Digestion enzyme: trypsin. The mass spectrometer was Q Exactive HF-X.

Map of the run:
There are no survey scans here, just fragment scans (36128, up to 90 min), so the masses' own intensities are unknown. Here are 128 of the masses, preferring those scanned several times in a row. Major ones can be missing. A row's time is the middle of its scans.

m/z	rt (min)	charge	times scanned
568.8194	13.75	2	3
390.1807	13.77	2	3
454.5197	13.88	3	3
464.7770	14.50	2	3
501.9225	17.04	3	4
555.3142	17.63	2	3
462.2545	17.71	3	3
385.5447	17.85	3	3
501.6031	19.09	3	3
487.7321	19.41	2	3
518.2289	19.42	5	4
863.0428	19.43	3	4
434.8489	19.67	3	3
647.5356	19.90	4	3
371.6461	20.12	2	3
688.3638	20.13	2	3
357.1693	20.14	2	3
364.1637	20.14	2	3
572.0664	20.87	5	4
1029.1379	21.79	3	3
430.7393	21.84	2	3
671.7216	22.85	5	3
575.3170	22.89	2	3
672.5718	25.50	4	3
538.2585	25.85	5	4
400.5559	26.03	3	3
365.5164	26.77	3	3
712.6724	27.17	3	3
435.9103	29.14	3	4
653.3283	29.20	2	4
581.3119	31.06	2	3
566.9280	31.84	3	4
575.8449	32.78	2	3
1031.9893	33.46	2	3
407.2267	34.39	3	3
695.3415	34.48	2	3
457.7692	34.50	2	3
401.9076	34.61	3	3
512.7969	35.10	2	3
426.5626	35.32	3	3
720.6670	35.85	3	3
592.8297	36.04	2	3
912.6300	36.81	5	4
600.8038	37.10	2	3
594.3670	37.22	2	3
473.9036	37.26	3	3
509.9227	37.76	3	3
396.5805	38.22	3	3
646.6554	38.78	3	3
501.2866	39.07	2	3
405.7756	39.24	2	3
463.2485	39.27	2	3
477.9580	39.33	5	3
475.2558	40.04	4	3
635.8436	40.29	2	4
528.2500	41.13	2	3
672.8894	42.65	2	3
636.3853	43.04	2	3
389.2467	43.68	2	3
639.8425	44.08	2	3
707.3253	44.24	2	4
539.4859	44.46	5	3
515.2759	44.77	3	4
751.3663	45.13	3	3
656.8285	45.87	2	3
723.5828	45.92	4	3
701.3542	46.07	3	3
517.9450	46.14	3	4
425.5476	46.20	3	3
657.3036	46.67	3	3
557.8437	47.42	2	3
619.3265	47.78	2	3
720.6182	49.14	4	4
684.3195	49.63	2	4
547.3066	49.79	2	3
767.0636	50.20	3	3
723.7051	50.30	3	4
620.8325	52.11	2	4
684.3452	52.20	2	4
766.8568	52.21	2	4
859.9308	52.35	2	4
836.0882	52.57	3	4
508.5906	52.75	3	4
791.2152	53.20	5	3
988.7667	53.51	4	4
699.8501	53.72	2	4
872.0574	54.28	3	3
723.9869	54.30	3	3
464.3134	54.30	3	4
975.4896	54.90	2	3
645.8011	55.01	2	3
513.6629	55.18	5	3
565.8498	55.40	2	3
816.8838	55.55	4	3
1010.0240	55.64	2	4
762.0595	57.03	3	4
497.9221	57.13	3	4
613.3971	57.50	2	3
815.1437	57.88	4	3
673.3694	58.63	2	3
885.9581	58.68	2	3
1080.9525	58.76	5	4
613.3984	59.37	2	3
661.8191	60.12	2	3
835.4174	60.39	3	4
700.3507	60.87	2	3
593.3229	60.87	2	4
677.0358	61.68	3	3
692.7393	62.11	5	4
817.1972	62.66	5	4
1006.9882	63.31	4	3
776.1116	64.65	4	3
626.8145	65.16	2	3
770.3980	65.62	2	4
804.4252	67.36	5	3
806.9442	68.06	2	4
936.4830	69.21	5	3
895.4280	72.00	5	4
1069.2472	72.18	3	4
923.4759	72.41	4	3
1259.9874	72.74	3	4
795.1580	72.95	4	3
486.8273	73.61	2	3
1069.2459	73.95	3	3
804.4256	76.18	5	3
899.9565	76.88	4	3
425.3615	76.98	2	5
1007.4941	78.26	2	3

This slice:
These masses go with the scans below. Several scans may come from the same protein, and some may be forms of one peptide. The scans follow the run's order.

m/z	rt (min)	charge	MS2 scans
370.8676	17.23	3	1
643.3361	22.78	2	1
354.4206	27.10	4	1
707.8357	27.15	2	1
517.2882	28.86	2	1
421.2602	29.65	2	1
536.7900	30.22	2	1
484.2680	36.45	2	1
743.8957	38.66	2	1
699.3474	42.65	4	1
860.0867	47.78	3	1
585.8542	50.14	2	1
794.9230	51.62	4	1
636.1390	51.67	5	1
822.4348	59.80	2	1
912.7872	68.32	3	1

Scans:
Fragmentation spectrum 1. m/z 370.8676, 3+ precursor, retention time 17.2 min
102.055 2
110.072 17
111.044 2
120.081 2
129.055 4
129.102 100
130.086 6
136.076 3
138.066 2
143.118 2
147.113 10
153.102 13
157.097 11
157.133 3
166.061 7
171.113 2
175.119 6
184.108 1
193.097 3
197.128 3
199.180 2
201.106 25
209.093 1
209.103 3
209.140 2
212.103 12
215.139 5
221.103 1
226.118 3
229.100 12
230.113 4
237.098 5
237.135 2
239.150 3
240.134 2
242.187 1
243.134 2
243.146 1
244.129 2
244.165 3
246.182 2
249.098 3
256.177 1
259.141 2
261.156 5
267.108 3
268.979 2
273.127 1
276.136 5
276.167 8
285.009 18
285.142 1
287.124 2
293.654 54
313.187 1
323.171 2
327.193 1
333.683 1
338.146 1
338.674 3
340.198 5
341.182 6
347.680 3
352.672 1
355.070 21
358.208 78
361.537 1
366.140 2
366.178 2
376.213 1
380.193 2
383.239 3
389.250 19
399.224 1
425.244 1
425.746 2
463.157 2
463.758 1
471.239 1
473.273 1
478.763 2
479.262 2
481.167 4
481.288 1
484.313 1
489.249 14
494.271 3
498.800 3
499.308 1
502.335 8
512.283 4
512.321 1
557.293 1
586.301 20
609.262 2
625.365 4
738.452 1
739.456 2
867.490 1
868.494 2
Fragment annotation:
m/z 175.119: y1+ +R
m/z 276.167: y2+ +T
m/z 389.250: y3+ +I
m/z 502.335: y4+ +L
m/z 473.273: y8++
m/z 166.061: b1+ +[Formyl]-H
m/z 237.098: b2+ +A
m/z 366.140: b3+ +E
m/z 481.167: b4+ +D
m/z 609.262: b5+ +K
m/z 259.141: y2-NH3+
m/z 463.157: b4-H2O+
m/z 352.672: b6-H2O++
m/z 138.066: a1+
m/z 209.103: a2+
m/z 338.146: a3+
m/z 102.055: imm E
m/z 110.072: imm H
Rank 1: [Formyl]-HAEDKLITR (0.35)

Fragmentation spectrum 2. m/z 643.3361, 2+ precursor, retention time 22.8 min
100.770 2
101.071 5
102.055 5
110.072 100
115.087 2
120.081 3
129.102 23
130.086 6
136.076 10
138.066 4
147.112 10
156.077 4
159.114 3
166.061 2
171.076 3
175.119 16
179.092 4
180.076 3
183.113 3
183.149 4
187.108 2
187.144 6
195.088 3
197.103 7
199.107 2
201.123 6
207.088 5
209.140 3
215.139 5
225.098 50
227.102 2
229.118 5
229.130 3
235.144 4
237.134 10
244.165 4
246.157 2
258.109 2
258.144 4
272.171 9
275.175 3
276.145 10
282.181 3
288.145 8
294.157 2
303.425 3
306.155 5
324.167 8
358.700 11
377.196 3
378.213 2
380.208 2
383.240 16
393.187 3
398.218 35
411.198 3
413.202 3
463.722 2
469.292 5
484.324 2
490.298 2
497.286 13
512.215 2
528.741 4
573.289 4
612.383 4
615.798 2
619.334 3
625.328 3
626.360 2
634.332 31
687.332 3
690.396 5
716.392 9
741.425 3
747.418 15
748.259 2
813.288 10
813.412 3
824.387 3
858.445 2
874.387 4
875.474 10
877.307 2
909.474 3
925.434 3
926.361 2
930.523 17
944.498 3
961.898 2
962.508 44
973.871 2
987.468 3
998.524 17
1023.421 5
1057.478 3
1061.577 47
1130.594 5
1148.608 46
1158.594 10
Fragment annotation:
m/z 175.119: y1+ +R
m/z 246.157: y2+ +A
m/z 377.196: y3+ +M
m/z 690.396: y6+ +SLL
m/z 747.418: y7+ +G
m/z 875.474: y8+ +Q
m/z 962.508: y9+ +S
m/z 1061.577: y10+ +V
m/z 1148.608: y11+ +S
m/z 225.098: b2+ +HS
m/z 324.167: b3+ +V
m/z 411.198: b4+ +S
m/z 909.474: b9+
m/z 229.130: y2-NH3+
m/z 858.445: y8-NH3+
m/z 944.498: y9-H2O+
m/z 1130.594: y11-H2O+
m/z 207.088: b2-H2O+
m/z 306.155: b3-H2O+
m/z 393.187: b4-H2O+
m/z 197.103: a2+
m/z 634.332: precursor-H2O++
m/z 159.114: SV-CO internal
m/z 183.113: SL-H2O internal
m/z 187.108: SV internal
m/z 201.123: SL internal
m/z 258.144: GSL internal
m/z 101.071: imm Q
m/z 110.072: imm H
Rank 1: HSVSQGSLLMAR (0.99)

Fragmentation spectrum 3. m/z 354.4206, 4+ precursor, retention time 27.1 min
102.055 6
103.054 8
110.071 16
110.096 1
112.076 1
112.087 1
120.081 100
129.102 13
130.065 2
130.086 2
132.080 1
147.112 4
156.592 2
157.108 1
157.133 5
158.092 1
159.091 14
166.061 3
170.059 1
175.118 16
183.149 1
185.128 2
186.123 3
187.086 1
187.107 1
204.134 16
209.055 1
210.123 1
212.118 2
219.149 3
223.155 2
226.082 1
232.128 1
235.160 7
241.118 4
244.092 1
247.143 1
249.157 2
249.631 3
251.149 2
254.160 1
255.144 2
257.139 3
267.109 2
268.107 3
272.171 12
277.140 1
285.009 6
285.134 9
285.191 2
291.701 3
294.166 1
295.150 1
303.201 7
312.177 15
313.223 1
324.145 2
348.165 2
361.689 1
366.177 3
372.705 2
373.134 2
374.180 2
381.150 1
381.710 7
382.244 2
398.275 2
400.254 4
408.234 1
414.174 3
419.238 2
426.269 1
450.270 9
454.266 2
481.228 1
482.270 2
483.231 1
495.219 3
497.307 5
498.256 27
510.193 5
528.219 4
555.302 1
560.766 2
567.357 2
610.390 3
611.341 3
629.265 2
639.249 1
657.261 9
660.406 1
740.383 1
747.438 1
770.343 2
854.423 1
Fragment annotation:
m/z 175.118: y1+ +R
m/z 312.177: y2+ +H
m/z 156.592: y2++
m/z 498.256: y3+ +W
m/z 249.631: y3++
m/z 611.341: y4+ +I
m/z 740.383: y5+ +E
m/z 854.423: y6+ +N
m/z 560.766: y8++ +HE
m/z 374.180: y8+++
m/z 157.108: y1-H2O+
m/z 158.092: y1-NH3+
m/z 294.166: y2-H2O+
m/z 481.228: y3-NH3+
m/z 241.118: y3-NH3++
m/z 361.689: y5-H2O++
m/z 483.231: y7-H2O++
m/z 226.082: EN-H2O internal
m/z 244.092: EN internal
m/z 257.139: FH-CO internal
m/z 267.109: HE internal
m/z 285.134: FH internal
m/z 324.145: WH internal
m/z 373.134: ENE internal
m/z 381.150: HEN internal
m/z 414.174: FHE internal
m/z 510.193: HENE internal
m/z 528.219: FHEN internal
m/z 102.055: imm E
m/z 110.071: imm H
m/z 112.087: imm R-NH3
m/z 120.081: imm F
m/z 159.091: imm W
Rank 1: FFHENEIWHR (0.99)

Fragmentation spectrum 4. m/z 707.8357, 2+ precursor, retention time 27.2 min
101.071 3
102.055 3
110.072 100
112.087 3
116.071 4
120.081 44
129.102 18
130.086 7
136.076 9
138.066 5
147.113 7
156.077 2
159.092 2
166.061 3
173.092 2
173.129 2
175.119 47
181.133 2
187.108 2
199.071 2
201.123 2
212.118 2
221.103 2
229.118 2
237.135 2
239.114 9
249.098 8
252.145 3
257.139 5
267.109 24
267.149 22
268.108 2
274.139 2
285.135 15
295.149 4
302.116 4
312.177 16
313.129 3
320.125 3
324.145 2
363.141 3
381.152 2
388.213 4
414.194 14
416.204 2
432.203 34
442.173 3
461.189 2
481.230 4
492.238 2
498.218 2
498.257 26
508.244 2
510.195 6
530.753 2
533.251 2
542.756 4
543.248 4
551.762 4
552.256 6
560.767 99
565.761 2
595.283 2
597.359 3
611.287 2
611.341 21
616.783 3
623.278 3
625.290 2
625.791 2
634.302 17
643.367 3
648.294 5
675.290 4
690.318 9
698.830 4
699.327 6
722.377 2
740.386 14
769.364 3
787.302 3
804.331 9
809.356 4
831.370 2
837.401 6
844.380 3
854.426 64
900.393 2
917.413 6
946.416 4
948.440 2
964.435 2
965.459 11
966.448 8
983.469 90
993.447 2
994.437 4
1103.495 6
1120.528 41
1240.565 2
Same neutral mass as scan 3, in a different charge state and at about the same time. Shared peaks include that scan's y1+, y2+, y3+, y4+, y5+, y6+ and y8++.
Fragment annotation:
m/z 175.119: y1+ +R
m/z 312.177: y2+ +H
m/z 498.257: y3+ +W
m/z 611.341: y4+ +I
m/z 740.386: y5+ +E
m/z 854.426: y6+ +N
m/z 983.469: y7+ +E
m/z 492.238: y7++
m/z 1120.528: y8+ +H
m/z 560.767: y8++
m/z 634.302: y9++ +F
m/z 432.203: b3+ +FFH
m/z 675.290: b5+ +EN
m/z 804.331: b6+ +E
m/z 917.413: b7+ +I
m/z 1103.495: b8+ +W
m/z 552.256: b8++
m/z 481.230: y3-NH3+
m/z 722.377: y5-H2O+
m/z 837.401: y6-NH3+
m/z 965.459: y7-H2O+
m/z 966.448: y7-NH3+
m/z 551.762: y8-H2O++
m/z 625.791: y9-NH3++
m/z 414.194: b3-H2O+
m/z 787.302: b6-NH3+
m/z 900.393: b7-NH3+
m/z 543.248: b8-H2O++
m/z 267.149: a2+
m/z 698.830: precursor-H2O++
m/z 699.327: precursor-NH3++
m/z 239.114: HE-CO internal
m/z 249.098: HE-H2O internal
m/z 257.139: FH-CO internal
m/z 267.109: HE internal
m/z 285.135: FH internal
m/z 324.145: WH internal
m/z 363.141: HEN-H2O internal
m/z 381.152: HEN internal
m/z 510.195: HENE internal
m/z 102.055: imm E
m/z 110.072: imm H
m/z 112.087: imm R-NH3
m/z 120.081: imm F
m/z 159.092: imm W
Rank 1: FFHENEIWHR (0.99)

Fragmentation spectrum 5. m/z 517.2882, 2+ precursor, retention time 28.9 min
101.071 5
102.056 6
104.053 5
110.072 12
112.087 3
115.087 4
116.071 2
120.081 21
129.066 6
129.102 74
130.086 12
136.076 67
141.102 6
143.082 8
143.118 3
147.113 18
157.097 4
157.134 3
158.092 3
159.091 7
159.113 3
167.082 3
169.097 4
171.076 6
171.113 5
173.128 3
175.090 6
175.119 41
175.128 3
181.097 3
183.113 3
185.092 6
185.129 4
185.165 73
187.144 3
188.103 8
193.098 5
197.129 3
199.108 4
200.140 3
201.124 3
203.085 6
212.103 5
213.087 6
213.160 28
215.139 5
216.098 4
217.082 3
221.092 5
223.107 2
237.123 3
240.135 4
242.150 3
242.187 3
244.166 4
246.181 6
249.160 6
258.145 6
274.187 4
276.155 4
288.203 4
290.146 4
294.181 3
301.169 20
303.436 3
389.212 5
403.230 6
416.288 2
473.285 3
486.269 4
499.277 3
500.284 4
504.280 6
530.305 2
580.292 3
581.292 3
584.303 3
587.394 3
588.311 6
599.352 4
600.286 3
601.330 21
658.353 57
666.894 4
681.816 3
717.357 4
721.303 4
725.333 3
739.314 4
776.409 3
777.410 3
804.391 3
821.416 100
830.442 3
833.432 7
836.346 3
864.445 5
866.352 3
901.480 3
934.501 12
Fragment annotation:
m/z 175.119: y1+ +R
m/z 290.146: y2+ +D
m/z 403.230: y3+ +I
m/z 504.280: y4+ +T
m/z 601.330: y5+ +P
m/z 301.169: y5++
m/z 658.353: y6+ +G
m/z 821.416: y7+ +Y
m/z 934.501: y8+ +L
m/z 213.160: b2+ +VL
m/z 158.092: y1-NH3+
m/z 486.269: y4-H2O+
m/z 584.303: y5-NH3+
m/z 804.391: y7-NH3+
m/z 185.165: a2+
m/z 171.113: PT-CO internal
m/z 181.097: PT-H2O internal
m/z 187.144: TI-CO internal
m/z 193.098: YG-CO internal
m/z 197.129: TI-H2O internal
m/z 199.108: PT internal
m/z 215.139: TI internal
m/z 221.092: YG internal
m/z 112.087: imm R-NH3
m/z 136.076: imm Y
Rank 1: VLYGPTIDR (0.99)

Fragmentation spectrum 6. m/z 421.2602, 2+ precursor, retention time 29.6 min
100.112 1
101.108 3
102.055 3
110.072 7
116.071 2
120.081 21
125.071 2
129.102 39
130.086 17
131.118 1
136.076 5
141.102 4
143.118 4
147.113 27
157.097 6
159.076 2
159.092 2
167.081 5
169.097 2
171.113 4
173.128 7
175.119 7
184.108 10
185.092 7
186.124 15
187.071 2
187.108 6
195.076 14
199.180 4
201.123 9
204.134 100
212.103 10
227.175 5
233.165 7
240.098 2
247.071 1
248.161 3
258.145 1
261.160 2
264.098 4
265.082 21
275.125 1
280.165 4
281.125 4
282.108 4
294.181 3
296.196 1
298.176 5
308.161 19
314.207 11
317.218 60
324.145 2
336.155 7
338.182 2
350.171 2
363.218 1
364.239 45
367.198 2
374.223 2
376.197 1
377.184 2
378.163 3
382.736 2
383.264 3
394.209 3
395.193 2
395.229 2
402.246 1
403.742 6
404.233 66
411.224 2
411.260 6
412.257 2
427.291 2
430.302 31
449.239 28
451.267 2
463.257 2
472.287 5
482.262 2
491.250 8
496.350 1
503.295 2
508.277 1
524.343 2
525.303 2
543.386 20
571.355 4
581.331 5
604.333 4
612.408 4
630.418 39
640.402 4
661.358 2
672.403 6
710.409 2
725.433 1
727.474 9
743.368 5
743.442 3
Fragment annotation:
m/z 147.113: y1+ +K
m/z 204.134: y2+ +G
m/z 317.218: y3+ +L
m/z 430.302: y4+ +L
m/z 543.386: y5+ +L
m/z 630.418: y6+ +S
m/z 727.474: y7+ +P
m/z 364.239: y7++
m/z 212.103: b2+ +NP
m/z 525.303: b5+ +SLL
m/z 129.102: y1-H2O+
m/z 130.086: y1-NH3+
m/z 186.124: y2-H2O+
m/z 187.108: y2-NH3+
m/z 612.408: y6-H2O+
m/z 195.076: b2-NH3+
m/z 281.125: b3-H2O+
m/z 282.108: b3-NH3+
m/z 394.209: b4-H2O+
m/z 395.193: b4-NH3+
m/z 508.277: b5-NH3+
m/z 184.108: a2+
m/z 412.257: precursor-H2O++
m/z 143.118: LG-CO internal
m/z 157.097: PS-CO internal
m/z 167.081: PS-H2O internal
m/z 171.113: LG internal
m/z 173.128: SL-CO internal
m/z 185.092: PS internal
m/z 199.180: LL-CO internal
m/z 201.123: SL internal
m/z 227.175: LL internal
m/z 280.165: PSL-H2O internal
m/z 296.196: SLL-H2O internal
m/z 298.176: PSL internal
m/z 314.207: SLL internal
m/z 411.260: PSLL internal
m/z 427.291: SLLL internal
m/z 524.343: PSLLL internal
m/z 101.108: imm K
Rank 1: NPSLLLGK (0.99)

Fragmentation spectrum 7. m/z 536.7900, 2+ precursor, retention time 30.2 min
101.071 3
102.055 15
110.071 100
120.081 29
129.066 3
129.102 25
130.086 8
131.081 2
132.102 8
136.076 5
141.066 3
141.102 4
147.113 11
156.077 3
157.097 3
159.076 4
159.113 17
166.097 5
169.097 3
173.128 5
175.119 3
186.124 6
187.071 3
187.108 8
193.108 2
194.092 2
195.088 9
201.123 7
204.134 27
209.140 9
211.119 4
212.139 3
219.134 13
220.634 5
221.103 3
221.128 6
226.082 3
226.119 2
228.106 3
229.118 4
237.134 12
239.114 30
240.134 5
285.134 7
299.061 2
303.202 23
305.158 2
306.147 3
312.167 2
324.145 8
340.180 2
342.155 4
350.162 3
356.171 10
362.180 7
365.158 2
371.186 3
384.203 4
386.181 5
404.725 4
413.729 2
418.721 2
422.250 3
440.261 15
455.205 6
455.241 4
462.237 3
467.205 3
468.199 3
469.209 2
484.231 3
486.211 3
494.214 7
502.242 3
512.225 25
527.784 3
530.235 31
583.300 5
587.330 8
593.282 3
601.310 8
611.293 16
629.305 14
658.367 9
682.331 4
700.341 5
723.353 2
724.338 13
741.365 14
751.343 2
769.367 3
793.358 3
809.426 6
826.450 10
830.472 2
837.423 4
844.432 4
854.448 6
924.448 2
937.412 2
Fragment annotation:
m/z 132.102: y1+ +L
m/z 219.134: y2+ +S
m/z 830.472: y7+
m/z 741.365: b6+
m/z 371.186: b6++
m/z 854.448: b7+ +I
m/z 201.123: y2-H2O+
m/z 226.082: b2-NH3+
m/z 305.158: b5-H2O++
m/z 723.353: b6-H2O+
m/z 724.338: b6-NH3+
m/z 362.180: b6-H2O++
m/z 837.423: b7-NH3+
m/z 418.721: b7-H2O++
m/z 924.448: b8-NH3+
m/z 462.237: b8-H2O++
m/z 101.071: a1+
m/z 826.450: a7+
m/z 527.784: precursor-H2O++
Rank 1: QNIRDNISL (0.70)

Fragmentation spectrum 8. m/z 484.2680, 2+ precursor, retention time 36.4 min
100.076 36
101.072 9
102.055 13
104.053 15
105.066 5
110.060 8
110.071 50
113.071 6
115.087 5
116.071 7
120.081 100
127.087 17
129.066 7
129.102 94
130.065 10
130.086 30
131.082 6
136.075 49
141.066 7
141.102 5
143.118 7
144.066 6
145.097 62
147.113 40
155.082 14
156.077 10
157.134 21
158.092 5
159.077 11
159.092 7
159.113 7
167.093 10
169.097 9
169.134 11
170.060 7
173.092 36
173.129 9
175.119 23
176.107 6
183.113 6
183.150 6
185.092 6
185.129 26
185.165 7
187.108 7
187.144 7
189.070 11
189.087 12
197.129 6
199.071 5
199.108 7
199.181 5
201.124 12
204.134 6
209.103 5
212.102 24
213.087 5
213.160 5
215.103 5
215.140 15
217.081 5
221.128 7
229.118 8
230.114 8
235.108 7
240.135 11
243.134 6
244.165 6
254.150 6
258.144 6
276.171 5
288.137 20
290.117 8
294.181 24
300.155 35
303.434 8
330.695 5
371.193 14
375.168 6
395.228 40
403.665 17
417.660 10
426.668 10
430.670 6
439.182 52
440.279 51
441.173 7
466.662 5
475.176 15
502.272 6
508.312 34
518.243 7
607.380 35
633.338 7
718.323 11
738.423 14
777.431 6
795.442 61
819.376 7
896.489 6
Fragment annotation:
m/z 147.113: y1+ +K
m/z 294.181: y2+ +F
m/z 395.228: y3+ +T
m/z 508.312: y4+ +I
m/z 607.380: y5+ +V
m/z 738.423: y6+ +M
m/z 795.442: y7+ +G
m/z 896.489: y8+ +T
m/z 173.092: b2+ +AT
m/z 230.114: b3+ +G
m/z 129.102: y1-H2O+
m/z 130.086: y1-NH3+
m/z 276.171: y2-H2O+
m/z 777.431: y7-H2O+
m/z 155.082: b2-H2O+
m/z 212.102: b3-H2O+
m/z 145.097: a2+
m/z 288.137: GMV internal
m/z 290.117: TGM internal
m/z 104.053: imm M
m/z 120.081: imm F
Rank 1: ATGMVITFK (0.99)

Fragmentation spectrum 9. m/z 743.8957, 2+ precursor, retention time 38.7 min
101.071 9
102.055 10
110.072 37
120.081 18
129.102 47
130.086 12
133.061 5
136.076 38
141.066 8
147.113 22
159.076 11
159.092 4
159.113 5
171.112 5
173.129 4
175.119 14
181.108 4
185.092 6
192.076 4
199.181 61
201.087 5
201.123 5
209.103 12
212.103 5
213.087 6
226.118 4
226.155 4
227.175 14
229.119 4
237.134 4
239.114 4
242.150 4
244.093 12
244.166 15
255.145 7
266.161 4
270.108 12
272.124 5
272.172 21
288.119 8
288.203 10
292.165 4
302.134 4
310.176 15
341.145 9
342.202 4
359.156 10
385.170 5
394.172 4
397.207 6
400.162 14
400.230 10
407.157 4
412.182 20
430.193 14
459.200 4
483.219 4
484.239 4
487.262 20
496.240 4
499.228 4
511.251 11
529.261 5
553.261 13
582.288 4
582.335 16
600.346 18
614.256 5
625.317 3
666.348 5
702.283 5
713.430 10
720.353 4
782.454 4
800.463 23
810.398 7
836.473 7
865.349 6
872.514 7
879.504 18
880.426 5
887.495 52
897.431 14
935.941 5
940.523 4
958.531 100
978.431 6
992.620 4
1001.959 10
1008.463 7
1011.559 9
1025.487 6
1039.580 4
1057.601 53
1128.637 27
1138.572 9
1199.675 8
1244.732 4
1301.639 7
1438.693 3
Fragment annotation:
m/z 175.119: y1+ +R
m/z 272.172: y2+ +P
m/z 400.230: y3+ +Q
m/z 487.262: y4+ +S
m/z 600.346: y5+ +L
m/z 713.430: y6+ +L
m/z 800.463: y7+ +S
m/z 887.495: y8+ +S
m/z 958.531: y9+ +A
m/z 1057.601: y10+ +V
m/z 1128.637: y11+ +A
m/z 1199.675: y12+ +A
m/z 159.076: b2+ +GT
m/z 288.119: b3+ +E
m/z 359.156: b4+ +A
m/z 430.193: b5+ +A
m/z 529.261: b6+ +V
m/z 255.145: y2-NH3+
m/z 582.335: y5-H2O+
m/z 782.454: y7-H2O+
m/z 940.523: y9-H2O+
m/z 1039.580: y10-H2O+
m/z 141.066: b2-H2O+
m/z 270.108: b3-H2O+
m/z 341.145: b4-H2O+
m/z 412.182: b5-H2O+
m/z 511.251: b6-H2O+
m/z 582.288: b7-H2O+
m/z 171.112: AV internal
m/z 173.129: SL-CO internal
m/z 201.087: EA internal
m/z 201.123: SL internal
m/z 226.118: QP internal
m/z 242.150: AAV internal
m/z 272.124: EAA internal
m/z 302.134: TEA internal
m/z 101.071: imm Q
m/z 102.055: imm E
Rank 1: GTEAAVASSLLSQPR (0.99)
Likely interfering peptide: LIDQYGTHYLQSGSLGGEYK/3 at m/z 743.70, with y1+ 147.113, b2+ 227.175, y2+ 310.176, b3+ 342.202, y4+ 496.240, y5+ 553.261, y6+ 666.348, y8+ 810.398, y9+ 897.431, y10+ 1025.487, y11+ 1138.572, y12+ 1301.639, y13+ 1438.693

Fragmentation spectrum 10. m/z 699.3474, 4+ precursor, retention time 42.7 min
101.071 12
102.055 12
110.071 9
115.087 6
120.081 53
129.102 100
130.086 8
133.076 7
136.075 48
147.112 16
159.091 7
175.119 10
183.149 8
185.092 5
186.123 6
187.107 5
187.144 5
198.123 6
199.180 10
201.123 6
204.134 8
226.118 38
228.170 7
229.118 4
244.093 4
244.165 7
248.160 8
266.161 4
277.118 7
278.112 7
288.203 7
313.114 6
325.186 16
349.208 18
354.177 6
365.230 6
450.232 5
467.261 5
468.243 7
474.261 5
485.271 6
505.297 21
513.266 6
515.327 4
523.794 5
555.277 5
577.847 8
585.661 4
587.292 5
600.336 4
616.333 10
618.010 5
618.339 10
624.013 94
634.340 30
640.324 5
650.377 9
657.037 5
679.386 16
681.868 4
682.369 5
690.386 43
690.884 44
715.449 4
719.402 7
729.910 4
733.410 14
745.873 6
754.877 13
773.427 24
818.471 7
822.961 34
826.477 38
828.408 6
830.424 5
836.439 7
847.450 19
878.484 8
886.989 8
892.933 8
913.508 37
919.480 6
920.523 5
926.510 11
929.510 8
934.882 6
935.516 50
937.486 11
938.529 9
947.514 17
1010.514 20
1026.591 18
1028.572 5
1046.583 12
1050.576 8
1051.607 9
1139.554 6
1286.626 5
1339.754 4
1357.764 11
Fragment annotation:
m/z 147.112: y1+ +K
m/z 248.160: y2+ +T
m/z 349.208: y3+ +T
m/z 505.297: y5+ +GV
m/z 634.340: y6+ +E
m/z 733.410: y7+ +V
m/z 847.450: y8+ +N
m/z 1010.514: y9+ +Y
m/z 1139.554: y10+ +E
m/z 1286.626: y11+ +F
m/z 266.161: b2+ +KH
m/z 365.230: b3+ +V
m/z 650.377: b5+ +WV
m/z 836.439: b7+ +GE
m/z 937.486: b8+ +T
m/z 1050.576: b9+ +I
m/z 640.324: b12++ +N[Deamidated]GG
m/z 754.877: b14++ +TQ
m/z 828.408: b15++ +F
m/z 892.933: b16++ +E
m/z 129.102: y1-H2O+
m/z 130.086: y1-NH3+
m/z 616.333: y6-H2O+
m/z 830.424: y8-NH3+
m/z 919.480: b8-H2O+
m/z 745.873: b14-H2O++
m/z 101.071: imm Q
m/z 102.055: imm E
m/z 110.071: imm H
m/z 120.081: imm F
m/z 136.075: imm Y
m/z 159.091: imm W
Rank 1: KHVWVGETIN[Deamidated]GGTQFEYNVEGVTTK (0.95)

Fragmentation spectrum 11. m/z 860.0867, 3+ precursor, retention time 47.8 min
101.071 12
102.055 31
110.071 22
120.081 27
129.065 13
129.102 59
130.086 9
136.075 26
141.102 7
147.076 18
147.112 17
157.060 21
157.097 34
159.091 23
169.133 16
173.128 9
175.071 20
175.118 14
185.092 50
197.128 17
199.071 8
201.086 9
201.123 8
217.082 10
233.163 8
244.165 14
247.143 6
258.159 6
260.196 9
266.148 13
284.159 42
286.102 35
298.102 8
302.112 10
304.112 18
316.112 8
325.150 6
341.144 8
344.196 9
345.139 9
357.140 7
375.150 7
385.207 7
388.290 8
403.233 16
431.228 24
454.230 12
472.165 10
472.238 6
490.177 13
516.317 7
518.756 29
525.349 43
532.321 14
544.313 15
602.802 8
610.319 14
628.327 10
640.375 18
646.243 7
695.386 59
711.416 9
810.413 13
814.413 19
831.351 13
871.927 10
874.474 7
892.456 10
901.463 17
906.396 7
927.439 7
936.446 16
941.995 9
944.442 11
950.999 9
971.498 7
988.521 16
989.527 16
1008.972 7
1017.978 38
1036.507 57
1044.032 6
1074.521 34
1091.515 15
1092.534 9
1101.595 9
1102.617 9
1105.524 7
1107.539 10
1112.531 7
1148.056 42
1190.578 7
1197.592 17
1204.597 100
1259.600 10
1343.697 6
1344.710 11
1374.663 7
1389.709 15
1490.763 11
Fragment annotation:
m/z 175.118: y1+ +R
m/z 532.321: y4+ +PLF
m/z 695.386: y5+ +Y
m/z 810.413: y6+ +D
m/z 1036.507: y8+ +PE
m/z 518.756: y8++
m/z 1107.539: y9+ +A
m/z 1204.597: y10+ +P
m/z 602.802: y10++
m/z 1389.709: y12+ +GK
m/z 1490.763: y13+ +T
m/z 814.413: y14++ +H
m/z 871.927: y15++ +D
m/z 936.446: y16++ +E
m/z 1017.978: y17++ +Y
m/z 1074.521: y18++ +L
m/z 1148.056: y19++ +F
m/z 1197.592: y20++ +V
m/z 185.092: b2+ +SP
m/z 284.159: b3+ +V
m/z 431.228: b4+ +F
m/z 544.313: b5+ +L
m/z 1374.663: b12+
m/z 927.439: y16-H2O++
m/z 1008.972: y17-H2O++
m/z 266.148: b3-H2O+
m/z 157.097: a2+
m/z 403.233: a4+
m/z 516.317: a5+
m/z 169.133: PV-CO internal
m/z 197.128: PV internal
m/z 247.143: VF internal
m/z 344.196: PVF internal
m/z 102.055: imm E
m/z 110.071: imm H
m/z 120.081: imm F
m/z 136.075: imm Y
Rank 1: SPVFLYEDHTGKPAPEDYPLFR (0.90)

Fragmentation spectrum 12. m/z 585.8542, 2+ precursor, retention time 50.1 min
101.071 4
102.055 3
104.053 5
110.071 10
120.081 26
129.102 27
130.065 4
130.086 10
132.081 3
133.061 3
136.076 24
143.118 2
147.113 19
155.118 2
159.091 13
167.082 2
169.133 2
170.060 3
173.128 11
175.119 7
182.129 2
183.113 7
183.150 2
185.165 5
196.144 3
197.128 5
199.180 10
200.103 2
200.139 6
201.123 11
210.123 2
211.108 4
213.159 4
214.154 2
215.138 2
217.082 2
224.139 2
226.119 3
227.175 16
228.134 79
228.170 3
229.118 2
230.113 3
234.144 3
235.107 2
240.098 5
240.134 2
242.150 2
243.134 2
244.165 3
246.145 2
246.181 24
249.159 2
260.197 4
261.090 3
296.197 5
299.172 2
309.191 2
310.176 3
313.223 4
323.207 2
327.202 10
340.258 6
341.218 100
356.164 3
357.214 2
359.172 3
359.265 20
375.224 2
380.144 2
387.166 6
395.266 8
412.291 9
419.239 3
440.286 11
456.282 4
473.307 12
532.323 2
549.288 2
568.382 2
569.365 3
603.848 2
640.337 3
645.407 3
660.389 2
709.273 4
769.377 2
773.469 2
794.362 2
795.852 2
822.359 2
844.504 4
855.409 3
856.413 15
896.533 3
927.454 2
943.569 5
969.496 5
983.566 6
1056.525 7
Fragment annotation:
m/z 175.119: y1+ +R
m/z 419.239: y3+ +PF
m/z 532.323: y4+ +L
m/z 645.407: y5+ +I
m/z 323.207: y5++
m/z 773.469: y6+ +Q
m/z 844.504: y7+ +A
m/z 943.569: y8+ +V
m/z 228.134: b2+ +QV
m/z 327.202: b3+ +V
m/z 210.123: b2-H2O+
m/z 211.108: b2-NH3+
m/z 309.191: b3-H2O+
m/z 310.176: b3-NH3+
m/z 101.071: a1+
m/z 200.139: a2+
m/z 299.172: VAQ internal
m/z 120.081: imm F
Rank 1: QVVAQILPFR (0.99)

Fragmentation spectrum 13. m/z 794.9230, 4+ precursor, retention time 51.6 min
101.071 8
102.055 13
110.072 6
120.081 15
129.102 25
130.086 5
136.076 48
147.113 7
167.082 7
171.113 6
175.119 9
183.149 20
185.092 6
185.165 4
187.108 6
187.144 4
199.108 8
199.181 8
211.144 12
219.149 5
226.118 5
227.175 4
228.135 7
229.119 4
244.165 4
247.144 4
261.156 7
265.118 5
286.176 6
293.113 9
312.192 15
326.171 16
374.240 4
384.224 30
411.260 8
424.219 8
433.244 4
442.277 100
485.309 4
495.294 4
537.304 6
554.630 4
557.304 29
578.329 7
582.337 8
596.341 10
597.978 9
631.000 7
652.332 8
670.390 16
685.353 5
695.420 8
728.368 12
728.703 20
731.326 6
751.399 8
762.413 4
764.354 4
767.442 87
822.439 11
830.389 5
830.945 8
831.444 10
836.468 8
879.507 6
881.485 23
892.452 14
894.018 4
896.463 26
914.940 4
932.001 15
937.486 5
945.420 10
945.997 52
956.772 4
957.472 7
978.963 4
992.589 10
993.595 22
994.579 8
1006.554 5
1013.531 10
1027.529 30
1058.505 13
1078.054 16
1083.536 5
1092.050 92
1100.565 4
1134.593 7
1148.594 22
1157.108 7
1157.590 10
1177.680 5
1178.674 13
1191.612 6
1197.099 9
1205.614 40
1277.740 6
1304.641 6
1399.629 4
Fragment annotation:
m/z 175.119: y1+ +R
m/z 442.277: y4+ +PLG
m/z 557.304: y5+ +D
m/z 670.390: y6+ +L
m/z 767.442: y7+ +P
m/z 384.224: y7++
m/z 881.485: y8+ +N
m/z 227.175: b2+ +IL
m/z 830.945: b14++
m/z 896.463: b15++ +M
m/z 597.978: b15+++
m/z 945.997: b16++ +V
m/z 631.000: b16+++
m/z 1027.529: b17++ +Y
m/z 685.353: b17+++
m/z 1092.050: b18++ +E
m/z 728.368: b18+++
m/z 1148.594: b19++ +L
m/z 1205.614: b20++ +N
m/z 957.472: y16-NH3++
m/z 937.486: b16-NH3++
m/z 1083.536: b18-NH3++
m/z 1197.099: b20-NH3++
m/z 199.181: a2+
m/z 171.113: LG internal
m/z 183.149: PL-CO internal
m/z 211.144: PL internal
m/z 228.135: QV internal
m/z 229.119: VE internal
m/z 265.118: YE-CO internal
m/z 293.113: YE internal
m/z 326.171: PLD internal
m/z 101.071: imm Q
m/z 102.055: imm E
m/z 110.072: imm H
m/z 136.076: imm Y
m/z 728.703: b18+++ isotope
m/z 831.444: b14++ isotope
Rank 1: ILQVEREGALHREEMVYELNPLDPLGR (0.99)

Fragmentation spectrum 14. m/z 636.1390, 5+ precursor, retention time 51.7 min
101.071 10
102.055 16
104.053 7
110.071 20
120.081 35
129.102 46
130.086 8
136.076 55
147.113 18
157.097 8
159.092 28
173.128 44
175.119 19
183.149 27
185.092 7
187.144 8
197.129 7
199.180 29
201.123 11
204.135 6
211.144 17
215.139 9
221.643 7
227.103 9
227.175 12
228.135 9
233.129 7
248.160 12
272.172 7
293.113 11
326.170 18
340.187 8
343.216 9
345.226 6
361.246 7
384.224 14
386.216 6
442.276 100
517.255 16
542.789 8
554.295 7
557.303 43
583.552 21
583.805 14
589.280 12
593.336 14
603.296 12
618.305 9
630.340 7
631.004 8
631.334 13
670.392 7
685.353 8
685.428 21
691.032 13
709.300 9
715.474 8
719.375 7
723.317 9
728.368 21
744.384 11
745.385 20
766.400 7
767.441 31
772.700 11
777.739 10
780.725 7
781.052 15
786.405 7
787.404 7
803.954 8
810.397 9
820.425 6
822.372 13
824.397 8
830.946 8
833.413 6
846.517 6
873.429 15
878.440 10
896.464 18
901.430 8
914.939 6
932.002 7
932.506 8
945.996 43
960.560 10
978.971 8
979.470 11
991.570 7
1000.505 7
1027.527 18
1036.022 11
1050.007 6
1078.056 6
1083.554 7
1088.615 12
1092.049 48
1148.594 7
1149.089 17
Same neutral mass as scan 13, in a different charge state and at about the same time. Recurring here: that scan's b18+++, b19++, y1+, y4+, y5+, y6+, y7+ and y7++.
Fragment annotation:
m/z 175.119: y1+ +R
m/z 345.226: y3+ +LG
m/z 442.276: y4+ +P
m/z 221.643: y4++
m/z 557.303: y5+ +D
m/z 670.392: y6+ +L
m/z 767.441: y7+ +P
m/z 384.224: y7++
m/z 227.175: b2+ +IL
m/z 830.946: b14++
m/z 554.295: b14+++
m/z 896.464: b15++ +M
m/z 945.996: b16++ +V
m/z 631.004: b16+++
m/z 1027.527: b17++ +Y
m/z 685.353: b17+++
m/z 1092.049: b18++ +E
m/z 728.368: b18+++
m/z 1148.594: b19++ +L
m/z 199.180: a2+
m/z 326.170: PLD internal
m/z 101.071: imm Q
m/z 102.055: imm E
m/z 104.053: imm M
m/z 110.071: imm H
m/z 136.076: imm Y
m/z 631.334: b16+++ isotope
m/z 1149.089: b19++ isotope
Rank 1: ILQVEREGALHREEMVYELNPLDPLGR (0.99)
Likely interfering peptide: SPGANMLQILTK/2 at m/z 636.85, with y1+ 147.113, b2+ 185.092, y2+ 248.160, y3+ 361.246, y6+ 715.474, y7+ 846.517, y8+ 960.560, y10+ 1088.615

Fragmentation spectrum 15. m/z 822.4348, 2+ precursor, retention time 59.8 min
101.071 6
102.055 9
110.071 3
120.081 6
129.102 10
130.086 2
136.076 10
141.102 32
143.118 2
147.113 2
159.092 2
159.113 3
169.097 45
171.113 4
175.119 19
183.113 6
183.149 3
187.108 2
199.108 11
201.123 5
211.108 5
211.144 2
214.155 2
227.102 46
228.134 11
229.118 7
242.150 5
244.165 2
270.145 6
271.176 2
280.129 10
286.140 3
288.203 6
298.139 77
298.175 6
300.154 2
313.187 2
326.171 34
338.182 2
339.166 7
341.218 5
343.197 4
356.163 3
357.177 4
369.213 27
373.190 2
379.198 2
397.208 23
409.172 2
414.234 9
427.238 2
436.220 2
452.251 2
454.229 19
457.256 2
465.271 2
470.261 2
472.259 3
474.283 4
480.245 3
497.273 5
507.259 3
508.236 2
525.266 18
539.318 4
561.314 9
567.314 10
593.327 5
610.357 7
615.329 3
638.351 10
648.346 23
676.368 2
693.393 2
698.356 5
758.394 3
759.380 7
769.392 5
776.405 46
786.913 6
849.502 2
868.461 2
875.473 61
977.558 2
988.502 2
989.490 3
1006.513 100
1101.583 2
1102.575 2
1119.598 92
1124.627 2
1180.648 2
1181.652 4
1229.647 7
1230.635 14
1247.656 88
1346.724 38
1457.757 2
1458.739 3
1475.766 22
Fragment annotation:
m/z 175.119: y1+ +R
m/z 288.203: y2+ +L
m/z 474.283: y3+ +W
m/z 561.314: y4+ +S
m/z 648.346: y5+ +S
m/z 776.405: y6+ +Q
m/z 875.473: y7+ +V
m/z 1006.513: y8+ +M
m/z 1119.598: y9+ +L
m/z 1247.656: y10+ +Q
m/z 1346.724: y11+ +V
m/z 1475.766: y12+ +E
m/z 786.913: y13++ +P
m/z 169.097: b2+ +AP
m/z 298.139: b3+ +E
m/z 397.208: b4+ +V
m/z 525.266: b5+ +Q
m/z 638.351: b6+ +L
m/z 769.392: b7+ +M
m/z 868.461: b8+ +V
m/z 271.176: y2-NH3+
m/z 457.256: y3-NH3+
m/z 758.394: y6-H2O+
m/z 759.380: y6-NH3+
m/z 988.502: y8-H2O+
m/z 989.490: y8-NH3+
m/z 1101.583: y9-H2O+
m/z 1102.575: y9-NH3+
m/z 1229.647: y10-H2O+
m/z 1230.635: y10-NH3+
m/z 615.329: y10-H2O++
m/z 1457.757: y12-H2O+
m/z 1458.739: y12-NH3+
m/z 280.129: b3-H2O+
m/z 379.198: b4-H2O+
m/z 507.259: b5-H2O+
m/z 508.236: b5-NH3+
m/z 141.102: a2+
m/z 270.145: a3+
m/z 369.213: a4+
m/z 497.273: a5+
m/z 610.357: a6+
m/z 199.108: PE-CO internal
m/z 201.123: EV-CO internal
m/z 211.108: EV-H2O internal
m/z 214.155: QL-CO internal
m/z 227.102: PE internal
m/z 228.134: VQ internal
m/z 229.118: EV internal
m/z 242.150: QL internal
m/z 326.171: PEV internal
m/z 339.166: EVQ-H2O internal
m/z 341.218: VQL internal
m/z 357.177: EVQ internal
m/z 373.190: QLM internal
m/z 454.229: PEVQ internal
m/z 470.261: EVQL internal
m/z 472.259: VQLM internal
m/z 567.314: PEVQL internal
m/z 698.356: PEVQLM internal
m/z 101.071: imm Q
m/z 102.055: imm E
m/z 159.092: imm W
Rank 1: APEVQLMVQSSWLR (0.99)

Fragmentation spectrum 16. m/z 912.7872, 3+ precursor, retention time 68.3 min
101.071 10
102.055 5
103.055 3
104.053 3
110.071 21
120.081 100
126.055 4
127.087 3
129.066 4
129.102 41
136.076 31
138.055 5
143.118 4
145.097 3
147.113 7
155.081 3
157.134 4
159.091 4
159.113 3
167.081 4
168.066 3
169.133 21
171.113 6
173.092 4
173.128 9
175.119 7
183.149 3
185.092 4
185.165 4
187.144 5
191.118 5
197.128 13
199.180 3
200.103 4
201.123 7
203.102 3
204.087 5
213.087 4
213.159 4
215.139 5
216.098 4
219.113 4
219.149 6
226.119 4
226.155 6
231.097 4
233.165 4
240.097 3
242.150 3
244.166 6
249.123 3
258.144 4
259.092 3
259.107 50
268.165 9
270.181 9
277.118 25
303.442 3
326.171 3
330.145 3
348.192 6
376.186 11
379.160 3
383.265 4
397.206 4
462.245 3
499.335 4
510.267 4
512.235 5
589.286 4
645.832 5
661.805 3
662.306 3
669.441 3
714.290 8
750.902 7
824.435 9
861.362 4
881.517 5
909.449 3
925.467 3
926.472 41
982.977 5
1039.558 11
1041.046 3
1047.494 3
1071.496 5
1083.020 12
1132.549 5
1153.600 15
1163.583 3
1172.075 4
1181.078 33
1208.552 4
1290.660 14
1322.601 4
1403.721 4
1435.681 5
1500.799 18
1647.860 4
Fragment annotation:
m/z 175.119: y1+ +R
m/z 510.267: y4+ +FST
m/z 926.472: y8+
m/z 1039.558: y9+ +L
m/z 1153.600: y10+ +N
m/z 1290.660: y11+ +H
m/z 645.832: y11++
m/z 1500.799: y13+ +PI
m/z 750.902: y13++
m/z 1647.860: y14+ +F
m/z 824.435: y14++
m/z 925.467: y16++ +SD
m/z 982.977: y17++ +D
m/z 1047.494: y18++ +E
m/z 1083.020: y19++ +A
m/z 1132.549: y20++ +V
m/z 1181.078: y21++ +P
m/z 277.118: b2+ +[Acetyl]-SF
m/z 376.186: b3+ +V
m/z 909.449: y8-NH3+
m/z 1172.075: y21-H2O++
m/z 259.107: b2-H2O+
m/z 102.055: a1+
m/z 249.123: a2+
m/z 348.192: a3+
m/z 143.118: VA-CO internal
m/z 169.133: VP-CO internal
m/z 171.113: VA internal
m/z 197.128: VP internal
m/z 268.165: PVA internal
m/z 397.206: PVAE internal
m/z 462.245: PIHN internal
m/z 512.235: PVAED internal
m/z 110.071: imm H
m/z 120.081: imm F
m/z 136.076: imm Y
Rank 1: [Acetyl]-SFVPVAEDSDFPIHNLPYGVFSTR (0.99)

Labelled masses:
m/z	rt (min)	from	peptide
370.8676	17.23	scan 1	[Formyl]-HAEDKLITR (only a guess)
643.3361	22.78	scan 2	HSVSQGSLLMAR
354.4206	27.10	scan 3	FFHENEIWHR
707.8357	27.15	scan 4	FFHENEIWHR
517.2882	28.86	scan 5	VLYGPTIDR
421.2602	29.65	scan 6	NPSLLLGK
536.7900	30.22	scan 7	QNIRDNISL (uncertain)
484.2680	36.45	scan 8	ATGMVITFK
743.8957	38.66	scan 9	GTEAAVASSLLSQPR
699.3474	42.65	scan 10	KHVWVGETIN[Deamidated]GGTQFEYNVEGVTTK
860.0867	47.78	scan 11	SPVFLYEDHTGKPAPEDYPLFR
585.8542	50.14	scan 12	QVVAQILPFR
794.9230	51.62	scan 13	ILQVEREGALHREEMVYELNPLDPLGR
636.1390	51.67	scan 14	ILQVEREGALHREEMVYELNPLDPLGR
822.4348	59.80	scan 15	APEVQLMVQSSWLR
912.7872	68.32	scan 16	[Acetyl]-SFVPVAEDSDFPIHNLPYGVFSTR